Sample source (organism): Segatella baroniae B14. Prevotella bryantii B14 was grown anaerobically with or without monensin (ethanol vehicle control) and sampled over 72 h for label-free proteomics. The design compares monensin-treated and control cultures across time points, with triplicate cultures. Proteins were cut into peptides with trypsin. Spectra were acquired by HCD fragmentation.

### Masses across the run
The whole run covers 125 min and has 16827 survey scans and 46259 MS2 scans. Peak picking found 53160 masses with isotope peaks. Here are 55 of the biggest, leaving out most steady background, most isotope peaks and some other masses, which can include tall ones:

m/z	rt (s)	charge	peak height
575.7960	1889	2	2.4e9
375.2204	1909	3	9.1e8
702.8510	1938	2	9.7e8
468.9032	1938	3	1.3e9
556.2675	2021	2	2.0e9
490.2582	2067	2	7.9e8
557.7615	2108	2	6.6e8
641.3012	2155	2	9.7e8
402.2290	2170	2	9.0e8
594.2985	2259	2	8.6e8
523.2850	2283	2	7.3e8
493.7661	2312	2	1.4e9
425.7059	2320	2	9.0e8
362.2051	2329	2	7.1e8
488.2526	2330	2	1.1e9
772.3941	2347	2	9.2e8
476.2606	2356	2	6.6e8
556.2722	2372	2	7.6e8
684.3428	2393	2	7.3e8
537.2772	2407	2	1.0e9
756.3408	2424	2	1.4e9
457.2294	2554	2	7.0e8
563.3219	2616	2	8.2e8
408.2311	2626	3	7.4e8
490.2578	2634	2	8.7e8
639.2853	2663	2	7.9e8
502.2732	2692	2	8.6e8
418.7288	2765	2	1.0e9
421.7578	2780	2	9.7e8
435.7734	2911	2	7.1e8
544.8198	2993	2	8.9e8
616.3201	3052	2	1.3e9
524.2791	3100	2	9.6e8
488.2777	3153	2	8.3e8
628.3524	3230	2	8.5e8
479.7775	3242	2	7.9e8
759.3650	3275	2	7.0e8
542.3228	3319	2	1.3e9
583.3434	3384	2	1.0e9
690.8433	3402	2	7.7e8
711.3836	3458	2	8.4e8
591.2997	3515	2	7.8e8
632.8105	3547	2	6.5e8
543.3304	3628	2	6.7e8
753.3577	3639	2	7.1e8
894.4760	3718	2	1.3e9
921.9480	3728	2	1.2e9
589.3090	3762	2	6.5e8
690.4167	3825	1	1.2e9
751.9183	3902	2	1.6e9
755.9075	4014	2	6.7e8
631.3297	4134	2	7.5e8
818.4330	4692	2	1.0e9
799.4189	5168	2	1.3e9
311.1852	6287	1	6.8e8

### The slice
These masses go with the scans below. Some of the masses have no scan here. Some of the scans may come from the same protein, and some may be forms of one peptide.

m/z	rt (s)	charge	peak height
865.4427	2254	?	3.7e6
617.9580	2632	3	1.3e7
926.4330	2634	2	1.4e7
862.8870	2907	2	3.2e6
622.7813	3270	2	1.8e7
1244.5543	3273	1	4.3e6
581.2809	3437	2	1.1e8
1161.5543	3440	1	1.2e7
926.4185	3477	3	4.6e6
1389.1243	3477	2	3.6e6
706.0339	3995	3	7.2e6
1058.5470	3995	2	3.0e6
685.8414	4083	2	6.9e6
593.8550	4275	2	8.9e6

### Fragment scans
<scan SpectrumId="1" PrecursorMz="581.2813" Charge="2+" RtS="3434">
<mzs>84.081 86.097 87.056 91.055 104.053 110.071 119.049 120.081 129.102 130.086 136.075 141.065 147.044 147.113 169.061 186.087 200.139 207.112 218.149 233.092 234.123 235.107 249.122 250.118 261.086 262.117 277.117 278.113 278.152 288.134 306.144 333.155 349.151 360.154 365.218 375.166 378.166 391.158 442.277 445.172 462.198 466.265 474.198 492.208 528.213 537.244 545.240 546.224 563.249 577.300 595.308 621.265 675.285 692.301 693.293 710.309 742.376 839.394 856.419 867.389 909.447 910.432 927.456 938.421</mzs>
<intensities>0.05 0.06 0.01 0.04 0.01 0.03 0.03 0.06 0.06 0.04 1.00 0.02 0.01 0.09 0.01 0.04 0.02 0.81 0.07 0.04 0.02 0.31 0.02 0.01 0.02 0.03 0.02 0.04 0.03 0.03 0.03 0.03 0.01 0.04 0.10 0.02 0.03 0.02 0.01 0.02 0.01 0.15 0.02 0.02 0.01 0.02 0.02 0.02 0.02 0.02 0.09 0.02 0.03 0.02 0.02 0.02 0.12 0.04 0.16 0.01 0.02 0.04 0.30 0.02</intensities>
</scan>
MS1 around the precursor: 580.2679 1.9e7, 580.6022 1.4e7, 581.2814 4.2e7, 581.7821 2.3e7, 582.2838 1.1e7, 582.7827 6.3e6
Labelled peaks: 147.113 y1 +K, 218.149 y2 +A, 365.218 y3 +F, 466.265 y4 +T, 595.308 y5 +E, 742.376 y6 +F, 856.419 y7 +N, 927.456 y8 +A, 235.107 b2 +AY, 306.144 b3 +A, 129.102 y1-H2O, 130.086 y1-NH3, 200.139 y2-H2O, 577.300 y5-H2O, 839.394 y7-NH3, 909.447 y8-H2O, 910.432 y8-NH3, 288.134 b3-H2O, 207.112 a2, 278.152 a3, 186.087 int. AN, 234.123 int. NF-CO, 249.122 int. TF, 262.117 int. NF, 277.117 int. FE, 333.155 int. ANF, 349.151 int. YAN, 360.154 int. FET-H2O, 378.166 int. FET, 391.158 int. NFE, 462.198 int. ANFE, 492.208 int. NFET, 84.081 imm(K-NH3), 87.056 imm(N), 120.081 imm(F), 136.075 imm(Y)
Leading candidate: AYANFETFAK, very high

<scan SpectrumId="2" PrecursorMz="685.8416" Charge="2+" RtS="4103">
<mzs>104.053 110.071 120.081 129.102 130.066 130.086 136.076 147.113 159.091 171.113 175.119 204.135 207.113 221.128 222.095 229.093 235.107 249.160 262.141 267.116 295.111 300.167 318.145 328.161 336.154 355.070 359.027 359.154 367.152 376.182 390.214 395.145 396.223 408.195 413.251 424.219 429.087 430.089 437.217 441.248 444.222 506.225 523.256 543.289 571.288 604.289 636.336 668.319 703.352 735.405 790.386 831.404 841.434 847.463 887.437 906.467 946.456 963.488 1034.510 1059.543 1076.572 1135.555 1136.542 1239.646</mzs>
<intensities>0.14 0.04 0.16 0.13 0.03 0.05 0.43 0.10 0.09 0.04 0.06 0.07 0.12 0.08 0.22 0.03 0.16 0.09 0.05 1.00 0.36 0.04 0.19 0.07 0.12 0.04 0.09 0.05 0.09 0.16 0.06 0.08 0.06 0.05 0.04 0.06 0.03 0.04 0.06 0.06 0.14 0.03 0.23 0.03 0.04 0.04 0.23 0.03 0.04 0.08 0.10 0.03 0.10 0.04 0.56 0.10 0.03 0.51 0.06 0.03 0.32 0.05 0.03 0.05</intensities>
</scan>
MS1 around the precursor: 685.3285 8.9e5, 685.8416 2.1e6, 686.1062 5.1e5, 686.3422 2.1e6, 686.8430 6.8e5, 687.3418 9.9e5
Labelled peaks: 147.113 y1 +K, 262.141 y2 +D, 376.182 y3 +N, 523.256 y4 +F, 636.336 y5 +L, 735.405 y6 +V, 906.467 y8 +GN, 963.488 y9 +G, 1076.572 y10 +L, 1239.646 y11 +Y, 295.111 b2 +MY, 408.195 b3 +L, 129.102 y1-H2O, 130.086 y1-NH3, 359.154 y3-NH3, 506.225 y4-NH3, 946.456 y9-NH3, 1059.543 y10-NH3, 831.404 b8-NH3, 267.116 a2, 171.113 int. LG, 229.093 int. GGN, 328.161 int. GGNV, 104.053 imm(M), 120.081 imm(F), 136.076 imm(Y)
Leading candidate: MYLGGNVLFNDK, very high

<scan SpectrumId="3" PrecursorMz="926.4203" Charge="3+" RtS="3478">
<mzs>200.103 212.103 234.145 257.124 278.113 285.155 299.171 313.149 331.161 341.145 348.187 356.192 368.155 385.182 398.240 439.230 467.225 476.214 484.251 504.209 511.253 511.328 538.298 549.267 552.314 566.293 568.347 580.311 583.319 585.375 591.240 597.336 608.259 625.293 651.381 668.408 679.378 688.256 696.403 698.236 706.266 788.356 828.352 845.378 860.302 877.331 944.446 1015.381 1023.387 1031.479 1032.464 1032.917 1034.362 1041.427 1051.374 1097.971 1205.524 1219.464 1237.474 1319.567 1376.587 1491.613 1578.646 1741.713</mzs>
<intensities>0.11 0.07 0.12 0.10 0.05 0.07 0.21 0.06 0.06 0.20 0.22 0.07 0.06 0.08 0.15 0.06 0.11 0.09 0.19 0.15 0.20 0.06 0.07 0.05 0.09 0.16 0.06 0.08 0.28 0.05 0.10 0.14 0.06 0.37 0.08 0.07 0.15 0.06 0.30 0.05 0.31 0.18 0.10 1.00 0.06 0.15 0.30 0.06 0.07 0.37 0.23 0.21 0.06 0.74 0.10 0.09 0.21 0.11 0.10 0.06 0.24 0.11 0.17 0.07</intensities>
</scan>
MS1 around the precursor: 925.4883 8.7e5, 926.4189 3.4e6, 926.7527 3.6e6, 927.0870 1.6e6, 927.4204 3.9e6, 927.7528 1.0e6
Labelled peaks: 234.145 y2 +SK, 348.187 y3 +N, 511.253 y4 +Y, 625.293 y5 +N, 313.149 y5^2+, 788.356 y6 +Y, 845.378 y7 +G, 944.446 y8 +V, 1031.479 y9 +S, 1205.524 y10 +C[Propionamide], 1319.567 y11 +N, 1376.587 y12 +G, 1491.613 y13 +D, 1578.646 y14 +S, 1741.713 y15 +Y, 1041.427 y19^2+, 1097.971 y20^2+ +I, 257.124 b3 +GQA, 385.182 b4 +Q, 484.251 b5 +V, 583.319 b6 +V, 696.403 b7 +I, 331.161 y3-NH3, 828.352 y7-NH3, 1032.917 y19-NH3^2+, 368.155 b4-NH3, 467.225 b5-NH3, 566.293 b6-NH3, 679.378 b7-NH3, 668.408 a7, 200.103 int. QA, 212.103 int. PGG, 278.113 int. YN, 299.171 int. AQV, 341.145 int. PGGE, 398.240 int. AQVV, 504.209 int. PGGEY, 591.240 int. PGGEYS
Leading candidate: GQAQVVIPGGEYSDGNC[Propionamide]SVGYNYNSK, high

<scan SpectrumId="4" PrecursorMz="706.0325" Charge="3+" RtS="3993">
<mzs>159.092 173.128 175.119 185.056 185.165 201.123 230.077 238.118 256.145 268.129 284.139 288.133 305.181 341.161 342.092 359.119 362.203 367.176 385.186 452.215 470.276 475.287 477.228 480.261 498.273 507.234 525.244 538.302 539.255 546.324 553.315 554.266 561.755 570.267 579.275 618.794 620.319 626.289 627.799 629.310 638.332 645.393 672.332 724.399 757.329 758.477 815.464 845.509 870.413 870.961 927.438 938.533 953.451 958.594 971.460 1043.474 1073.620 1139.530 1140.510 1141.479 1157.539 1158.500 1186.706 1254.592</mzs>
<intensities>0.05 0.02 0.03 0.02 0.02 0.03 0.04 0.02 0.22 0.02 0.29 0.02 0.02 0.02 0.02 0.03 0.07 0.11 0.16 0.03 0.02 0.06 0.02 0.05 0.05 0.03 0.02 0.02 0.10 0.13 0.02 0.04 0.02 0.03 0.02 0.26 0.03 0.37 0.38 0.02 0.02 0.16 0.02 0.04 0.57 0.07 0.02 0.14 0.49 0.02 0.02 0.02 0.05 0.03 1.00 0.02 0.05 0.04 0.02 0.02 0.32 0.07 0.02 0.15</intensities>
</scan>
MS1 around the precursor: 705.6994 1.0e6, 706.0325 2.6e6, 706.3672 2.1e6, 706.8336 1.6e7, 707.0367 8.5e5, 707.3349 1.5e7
Labelled peaks: 305.181 y3 +GTK, 362.203 y4 +G, 475.287 y5 +L, 546.324 y6 +A, 645.393 y7 +V, 758.477 y8 +L, 845.509 y9 +S, 958.594 y10 +I, 1073.620 y11 +D, 1186.706 y12 +L, 815.464 y16^2+, 230.077 b2 +DN, 359.119 b3 +E, 1043.474 b9, 1158.500 b10 +D, 342.092 b3-NH3, 1141.479 b10-NH3
Leading candidate: DNEQNSNKLDISLVALGGTK, very high
Another precursor seems to contribute: SAPWTLMSSYNR, charge 2, m/z 706.83; its peaks: 175.119 y1, 539.255 y4, 626.289 y5, 757.329 y6, 870.413 y7, 971.460 y8, 1157.539 y9, 1254.592 y10

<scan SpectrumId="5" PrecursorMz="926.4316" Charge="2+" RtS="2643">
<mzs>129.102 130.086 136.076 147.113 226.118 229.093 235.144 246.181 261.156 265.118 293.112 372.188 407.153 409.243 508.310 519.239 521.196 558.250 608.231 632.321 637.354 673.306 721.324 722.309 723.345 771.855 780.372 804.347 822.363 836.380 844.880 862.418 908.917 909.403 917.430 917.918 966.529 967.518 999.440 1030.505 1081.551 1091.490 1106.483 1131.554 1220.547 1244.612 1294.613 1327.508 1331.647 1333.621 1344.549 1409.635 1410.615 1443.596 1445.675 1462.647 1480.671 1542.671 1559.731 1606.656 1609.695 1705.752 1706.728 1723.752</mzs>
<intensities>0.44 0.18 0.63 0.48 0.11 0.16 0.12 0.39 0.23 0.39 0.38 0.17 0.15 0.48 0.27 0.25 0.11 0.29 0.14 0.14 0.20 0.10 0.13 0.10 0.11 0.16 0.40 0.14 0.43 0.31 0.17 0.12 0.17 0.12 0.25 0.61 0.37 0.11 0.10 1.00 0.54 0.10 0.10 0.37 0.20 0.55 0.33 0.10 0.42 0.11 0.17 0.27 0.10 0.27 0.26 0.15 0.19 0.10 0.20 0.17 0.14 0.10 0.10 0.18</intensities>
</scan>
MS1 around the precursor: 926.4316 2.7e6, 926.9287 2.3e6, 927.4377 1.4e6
Labelled peaks: 147.113 y1 +K, 261.156 y2 +N, 519.239 y4 +EE, 632.321 y5 +I, 862.418 y7 +TE, 1030.505 y9 +PA, 1131.554 y10 +T, 1294.613 y11 +Y, 1409.635 y12 +D, 1480.671 y13 +A, 1609.695 y14 +E, 1723.752 y15 +N, 372.188 b3 +KNE, 558.250 b5 +AD, 721.324 b6 +Y, 822.363 b7 +T, 1091.490 b10 +PAT, 1220.547 b11 +E, 1333.621 b12 +I, 1462.647 b13 +E, 1705.752 b15 +EN, 129.102 y1-H2O, 130.086 y1-NH3, 1706.728 y15-NH3, 226.118 b2-NH3, 804.347 b7-H2O, 844.880 b15-NH3^2+, 917.430 precursor-H2O^2+, 917.918 precursor-NH3^2+, 265.118 int. YT, 136.076 imm(Y)
Leading candidate: KNEADYTPATEIEENK, very high

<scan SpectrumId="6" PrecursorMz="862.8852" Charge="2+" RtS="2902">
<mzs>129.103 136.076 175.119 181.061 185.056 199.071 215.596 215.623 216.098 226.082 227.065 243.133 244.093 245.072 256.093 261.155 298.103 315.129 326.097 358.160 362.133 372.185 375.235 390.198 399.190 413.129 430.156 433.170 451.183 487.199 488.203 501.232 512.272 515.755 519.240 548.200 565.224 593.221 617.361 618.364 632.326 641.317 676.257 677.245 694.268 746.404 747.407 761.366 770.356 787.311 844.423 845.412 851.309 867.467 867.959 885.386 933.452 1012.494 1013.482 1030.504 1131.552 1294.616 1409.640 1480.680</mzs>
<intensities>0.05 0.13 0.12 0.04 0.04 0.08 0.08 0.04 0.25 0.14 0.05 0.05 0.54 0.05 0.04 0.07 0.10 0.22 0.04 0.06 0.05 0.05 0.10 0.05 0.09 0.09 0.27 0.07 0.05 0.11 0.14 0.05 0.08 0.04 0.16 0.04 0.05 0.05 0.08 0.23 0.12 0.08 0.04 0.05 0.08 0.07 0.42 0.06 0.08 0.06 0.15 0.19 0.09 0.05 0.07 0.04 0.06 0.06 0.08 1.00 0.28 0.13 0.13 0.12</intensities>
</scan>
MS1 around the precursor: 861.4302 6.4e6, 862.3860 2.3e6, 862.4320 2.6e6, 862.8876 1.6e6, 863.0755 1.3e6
Labelled peaks: 261.155 y2 +NK, 390.198 y3 +E, 519.240 y4 +E, 632.326 y5 +I, 761.366 y6 +E, 933.452 y8 +AT, 1030.504 y9 +P, 515.755 y9^2+, 1131.552 y10 +T, 1294.616 y11 +Y, 1409.640 y12 +D, 1480.680 y13 +A, 244.093 b2 +NE, 315.129 b3 +A, 430.156 b4 +D, 593.221 b5 +Y, 694.268 b6 +T, 129.103 y1-H2O, 372.185 y3-H2O, 501.232 y4-H2O, 1012.494 y9-H2O, 1013.482 y9-NH3, 226.082 b2-H2O, 227.065 b2-NH3, 298.103 b3-NH3, 413.129 b4-NH3, 676.257 b6-H2O, 677.245 b6-NH3, 216.098 a2, 565.224 a5, 243.133 int. EI, 399.190 int. PATE, 451.183 int. ADYT, 512.272 int. PATEI, 641.317 int. PATEIE, 136.076 imm(Y)
Leading candidate: NEADYTPATEIEENK selected as M+1, very high

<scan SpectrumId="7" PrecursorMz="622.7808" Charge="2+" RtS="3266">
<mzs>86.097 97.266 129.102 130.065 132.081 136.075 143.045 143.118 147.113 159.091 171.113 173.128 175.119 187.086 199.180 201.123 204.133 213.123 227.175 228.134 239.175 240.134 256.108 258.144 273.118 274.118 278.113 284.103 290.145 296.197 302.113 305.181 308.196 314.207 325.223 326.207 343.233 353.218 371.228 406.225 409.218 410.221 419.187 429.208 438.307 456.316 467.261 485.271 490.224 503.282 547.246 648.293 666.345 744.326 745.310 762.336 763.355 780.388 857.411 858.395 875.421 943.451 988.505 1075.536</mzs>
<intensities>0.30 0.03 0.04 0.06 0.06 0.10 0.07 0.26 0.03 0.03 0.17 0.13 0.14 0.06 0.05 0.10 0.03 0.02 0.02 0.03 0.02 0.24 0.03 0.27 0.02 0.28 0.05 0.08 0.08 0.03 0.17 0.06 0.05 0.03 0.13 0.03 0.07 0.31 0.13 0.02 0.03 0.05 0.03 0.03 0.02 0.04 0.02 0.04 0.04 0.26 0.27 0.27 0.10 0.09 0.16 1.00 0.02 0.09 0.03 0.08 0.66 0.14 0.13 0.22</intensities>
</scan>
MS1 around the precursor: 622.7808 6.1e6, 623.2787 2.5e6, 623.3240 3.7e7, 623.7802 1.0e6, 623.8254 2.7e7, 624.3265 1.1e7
Labelled peaks: 147.113 y1 +K, 204.133 y2 +G, 305.181 y3 +T, 406.225 y4 +T, 503.282 y5 +P, 666.345 y6 +Y, 780.388 y7 +N, 943.451 y8 +Y, 302.113 b2 +DW, 129.102 y1-H2O, 485.271 y5-H2O, 763.355 y7-NH3, 284.103 b2-H2O, 274.118 a2, 136.075 imm(Y), 159.091 imm(W)
Leading candidate: DWYNYPTTGK, very high
Another precursor seems to contribute: GLSLINTGAEDR, charge 2, m/z 623.32; its peaks: 171.113 b2, 175.119 y1, 258.144 b3, 290.145 y2, 371.228 b4, 419.187 y3, 490.224 y4, 547.246 y5, 648.293 y6, 762.336 y7, 875.421 y8, 988.505 y9, 1075.536 y10

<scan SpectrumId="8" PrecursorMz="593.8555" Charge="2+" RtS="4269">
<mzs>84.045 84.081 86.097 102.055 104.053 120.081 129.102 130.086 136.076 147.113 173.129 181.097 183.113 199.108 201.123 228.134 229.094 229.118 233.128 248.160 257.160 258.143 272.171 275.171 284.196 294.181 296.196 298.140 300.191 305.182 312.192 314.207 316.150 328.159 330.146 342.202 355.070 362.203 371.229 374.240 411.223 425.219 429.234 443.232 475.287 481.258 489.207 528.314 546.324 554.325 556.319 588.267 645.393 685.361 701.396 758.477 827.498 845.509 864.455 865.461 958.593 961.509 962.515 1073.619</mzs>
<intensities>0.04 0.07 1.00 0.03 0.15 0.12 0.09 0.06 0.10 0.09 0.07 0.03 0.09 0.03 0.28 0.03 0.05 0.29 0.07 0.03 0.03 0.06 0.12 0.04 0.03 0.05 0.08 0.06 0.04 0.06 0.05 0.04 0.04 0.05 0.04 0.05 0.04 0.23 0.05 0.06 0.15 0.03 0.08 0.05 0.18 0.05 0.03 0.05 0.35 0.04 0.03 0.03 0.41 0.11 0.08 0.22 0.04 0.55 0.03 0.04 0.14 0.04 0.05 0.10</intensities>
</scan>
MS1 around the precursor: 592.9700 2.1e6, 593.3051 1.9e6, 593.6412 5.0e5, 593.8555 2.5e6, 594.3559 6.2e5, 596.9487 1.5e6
Relative to scan 4, the neutral mass is about 929.38 Da lighter. The peaks in common include that scan's y4, y5, y6, y7, y8, y9, y10 and y11. Shifted by that mass: scan 4's b10 to 229.118 (b2 here).
Labelled peaks: 147.113 y1 +K, 248.160 y2 +T, 305.182 y3 +G, 362.203 y4 +G, 475.287 y5 +L, 546.324 y6 +A, 645.393 y7 +V, 758.477 y8 +L, 845.509 y9 +S, 958.593 y10 +I, 1073.619 y11 +D, 229.118 b2 +LD, 342.202 b3 +I, 429.234 b4 +S, 129.102 y1-H2O, 130.086 y1-NH3, 528.314 y6-H2O, 371.229 y8-NH3^2+, 827.498 y9-H2O, 411.223 b4-H2O, 201.123 a2, 314.207 a3, 228.134 int. LGG, 284.196 int. LVA, 298.140 int. DIS-H2O, 300.191 int. SLV, 316.150 int. DIS, 84.081 imm(K-NH3), 86.097 imm(L/I)
Leading candidate: LDISLVALGGTK, very high
Another precursor seems to contribute: MPTIIEMPYNNVVQK, charge 3, m/z 592.97; its peaks: 275.171 y2, 330.146 b3, 374.240 y3, 443.232 b4, 556.319 b5, 685.361 b6, 701.396 y6, 864.455 y7, 961.509 y8

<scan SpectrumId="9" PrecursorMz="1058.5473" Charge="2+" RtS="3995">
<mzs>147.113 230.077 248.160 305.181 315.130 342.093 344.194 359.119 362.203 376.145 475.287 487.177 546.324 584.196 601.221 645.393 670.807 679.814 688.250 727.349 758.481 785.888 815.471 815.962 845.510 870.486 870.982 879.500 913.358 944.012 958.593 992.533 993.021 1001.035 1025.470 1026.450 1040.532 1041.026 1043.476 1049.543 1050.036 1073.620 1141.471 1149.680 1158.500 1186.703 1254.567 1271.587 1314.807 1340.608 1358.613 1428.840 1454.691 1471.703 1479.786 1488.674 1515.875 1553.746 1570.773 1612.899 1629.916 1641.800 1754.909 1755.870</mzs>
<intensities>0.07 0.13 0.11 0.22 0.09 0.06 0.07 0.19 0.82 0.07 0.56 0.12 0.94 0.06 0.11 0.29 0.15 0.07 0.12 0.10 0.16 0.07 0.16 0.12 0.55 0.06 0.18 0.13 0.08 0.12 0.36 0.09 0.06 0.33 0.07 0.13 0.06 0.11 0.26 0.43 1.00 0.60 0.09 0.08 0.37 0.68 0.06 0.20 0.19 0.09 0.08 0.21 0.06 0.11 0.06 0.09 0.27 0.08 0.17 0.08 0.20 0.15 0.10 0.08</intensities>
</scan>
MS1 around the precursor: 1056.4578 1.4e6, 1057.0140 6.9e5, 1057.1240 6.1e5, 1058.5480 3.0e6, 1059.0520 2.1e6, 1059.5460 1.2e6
Same neutral mass as scan 4, at another charge and at about the same time. Shared peaks include that scan's y5, y6, y7, y8, y9, y10, y11 and y12.
Labelled peaks: 147.113 y1 +K, 248.160 y2 +T, 305.181 y3 +G, 362.203 y4 +G, 475.287 y5 +L, 546.324 y6 +A, 645.393 y7 +V, 758.481 y8 +L, 845.510 y9 +S, 958.593 y10 +I, 1073.620 y11 +D, 1186.703 y12 +L, 1314.807 y13 +K, 1428.840 y14 +N, 1515.875 y15 +S, 1629.916 y16 +N, 944.012 y18^2+ +EQ, 1001.035 y19^2+ +N, 230.077 b2 +DN, 359.119 b3 +E, 487.177 b4 +Q, 601.221 b5 +N, 688.250 b6 +S, 1043.476 b9 +NKL, 1158.500 b10 +D, 1271.587 b11 +I, 1358.613 b12 +S, 679.814 b12^2+, 1471.703 b13 +L, 1570.773 b14 +V, 785.888 b14^2+, 1641.800 b15 +A, 344.194 y4-H2O, 1612.899 y16-NH3, 870.486 y17-H2O^2+, 870.982 y17-NH3^2+, 342.093 b3-NH3, 584.196 b5-NH3, 913.358 b8-NH3, 1025.470 b9-H2O, 1026.450 b9-NH3, 1141.471 b10-NH3, 1254.567 b11-NH3, 1340.608 b12-H2O, 670.807 b12-H2O^2+, 727.349 b13-H2O^2+, 1553.746 b14-NH3, 1049.543 precursor-H2O^2+, 1050.036 precursor-NH3^2+
Leading candidate: DNEQNSNKLDISLVALGGTK, very high

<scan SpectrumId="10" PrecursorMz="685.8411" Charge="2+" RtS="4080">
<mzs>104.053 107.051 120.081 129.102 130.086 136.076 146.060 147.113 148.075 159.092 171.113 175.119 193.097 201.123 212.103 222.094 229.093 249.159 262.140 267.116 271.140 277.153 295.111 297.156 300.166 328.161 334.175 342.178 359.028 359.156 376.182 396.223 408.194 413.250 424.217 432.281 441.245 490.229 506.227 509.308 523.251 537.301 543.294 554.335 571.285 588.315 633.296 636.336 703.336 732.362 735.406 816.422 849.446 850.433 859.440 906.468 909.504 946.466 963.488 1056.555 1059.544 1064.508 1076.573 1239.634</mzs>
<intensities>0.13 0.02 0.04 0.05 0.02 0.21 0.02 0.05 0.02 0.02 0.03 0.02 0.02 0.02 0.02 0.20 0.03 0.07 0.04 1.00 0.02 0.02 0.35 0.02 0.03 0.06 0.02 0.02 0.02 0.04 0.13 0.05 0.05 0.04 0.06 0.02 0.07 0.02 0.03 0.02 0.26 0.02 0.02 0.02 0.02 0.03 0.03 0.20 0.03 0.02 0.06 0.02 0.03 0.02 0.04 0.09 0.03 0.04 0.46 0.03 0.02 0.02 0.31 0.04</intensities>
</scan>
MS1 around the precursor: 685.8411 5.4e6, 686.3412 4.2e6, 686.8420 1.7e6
Same precursor as scan 2 and at about the same time. Recurring here: that scan's y3, y4, y5, y6, y8, y9, y10 and y11.
Labelled peaks: 147.113 y1 +K, 262.140 y2 +D, 376.182 y3 +N, 523.251 y4 +F, 636.336 y5 +L, 735.406 y6 +V, 849.446 y7 +N, 906.468 y8 +G, 963.488 y9 +G, 1076.573 y10 +L, 1239.634 y11 +Y, 295.111 b2 +MY, 408.194 b3 +L, 129.102 y1-H2O, 130.086 y1-NH3, 359.156 y3-NH3, 506.227 y4-NH3, 946.466 y9-NH3, 1059.544 y10-NH3, 267.116 a2, 171.113 int. LG, 229.093 int. GGN, 249.159 int. YL-CO, 271.140 int. GNV, 277.153 int. YL, 328.161 int. GGNV, 334.175 int. YLG, 342.178 int. LGGN, 490.229 int. LFND, 104.053 imm(M), 120.081 imm(F), 136.076 imm(Y)
Leading candidate: MYLGGNVLFNDK, very high

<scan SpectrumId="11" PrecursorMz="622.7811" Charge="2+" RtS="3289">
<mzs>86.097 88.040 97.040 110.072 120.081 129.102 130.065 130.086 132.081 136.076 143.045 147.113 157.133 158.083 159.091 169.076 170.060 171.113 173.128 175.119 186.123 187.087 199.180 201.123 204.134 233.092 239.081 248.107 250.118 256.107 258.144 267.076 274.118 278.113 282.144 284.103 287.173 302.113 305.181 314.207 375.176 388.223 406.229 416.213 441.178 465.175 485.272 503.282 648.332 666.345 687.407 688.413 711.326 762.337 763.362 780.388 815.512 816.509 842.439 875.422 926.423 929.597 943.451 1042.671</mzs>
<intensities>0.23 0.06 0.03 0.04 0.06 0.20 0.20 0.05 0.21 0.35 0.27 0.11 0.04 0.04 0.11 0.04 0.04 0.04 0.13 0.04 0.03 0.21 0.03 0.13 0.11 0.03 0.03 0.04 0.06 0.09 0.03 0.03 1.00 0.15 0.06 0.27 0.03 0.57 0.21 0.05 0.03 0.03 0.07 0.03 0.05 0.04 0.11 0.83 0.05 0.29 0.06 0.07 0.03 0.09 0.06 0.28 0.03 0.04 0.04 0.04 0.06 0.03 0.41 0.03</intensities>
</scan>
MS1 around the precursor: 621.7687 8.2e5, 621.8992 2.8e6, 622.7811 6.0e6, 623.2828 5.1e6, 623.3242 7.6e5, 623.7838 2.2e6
Same precursor as scan 7 and at about the same time. Recurring here: that scan's y1, y2, y3, y4, y5, y6, y7 and y8.
Labelled peaks: 147.113 y1 +K, 204.134 y2 +G, 305.181 y3 +T, 406.229 y4 +T, 503.282 y5 +P, 666.345 y6 +Y, 780.388 y7 +N, 943.451 y8 +Y, 302.113 b2 +DW, 465.175 b3 +Y, 129.102 y1-H2O, 130.086 y1-NH3, 186.123 y2-H2O, 287.173 y3-H2O, 388.223 y4-H2O, 485.272 y5-H2O, 648.332 y6-H2O, 763.362 y7-NH3, 926.423 y8-NH3, 284.103 b2-H2O, 88.040 a1, 274.118 a2, 250.118 int. YN-CO, 278.113 int. YN, 441.178 int. YNY, 136.076 imm(Y), 159.091 imm(W)
Leading candidate: DWYNYPTTGK, very high

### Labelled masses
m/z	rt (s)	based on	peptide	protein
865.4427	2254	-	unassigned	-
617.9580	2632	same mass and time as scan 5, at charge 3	KNEADYTPATEIEENK	Putative outer membrane protein (D8DZM3)
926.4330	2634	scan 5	KNEADYTPATEIEENK	Putative outer membrane protein (D8DZM3)
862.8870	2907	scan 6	NEADYTPATEIEENK selected as M+1	Putative outer membrane protein (D8DZM3)
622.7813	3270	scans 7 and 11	DWYNYPTTGK	Putative outer membrane protein (D8DZM3)
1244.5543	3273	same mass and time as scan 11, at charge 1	DWYNYPTTGK	Putative outer membrane protein (D8DZM3)
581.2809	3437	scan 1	AYANFETFAK	Putative outer membrane protein (D8DZM3)
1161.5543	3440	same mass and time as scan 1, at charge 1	AYANFETFAK	Putative outer membrane protein (D8DZM3)
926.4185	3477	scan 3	GQAQVVIPGGEYSDGNC[Propionamide]SVGYNYNSK	Putative outer membrane protein (D8DZM3)
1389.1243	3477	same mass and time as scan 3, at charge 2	GQAQVVIPGGEYSDGNC[Propionamide]SVGYNYNSK	Putative outer membrane protein (D8DZM3)
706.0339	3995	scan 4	DNEQNSNKLDISLVALGGTK	Putative outer membrane protein (D8DZM3)
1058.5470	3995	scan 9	DNEQNSNKLDISLVALGGTK	Putative outer membrane protein (D8DZM3)
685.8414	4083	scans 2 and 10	MYLGGNVLFNDK	Putative outer membrane protein (D8DZM3)
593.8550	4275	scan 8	LDISLVALGGTK	Putative outer membrane protein (D8DZM3)

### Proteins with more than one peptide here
- Scans 1, 2, 3, 4, 5, 6, 7, 8, 9, 10 and 11: 8 peptides of Putative outer membrane protein (PBR_0630, D8DZM3, Segatella baroniae). These scans cover residues 474-515, 542-561, 565-576, 660-669 and 678-687 of its 691 residues.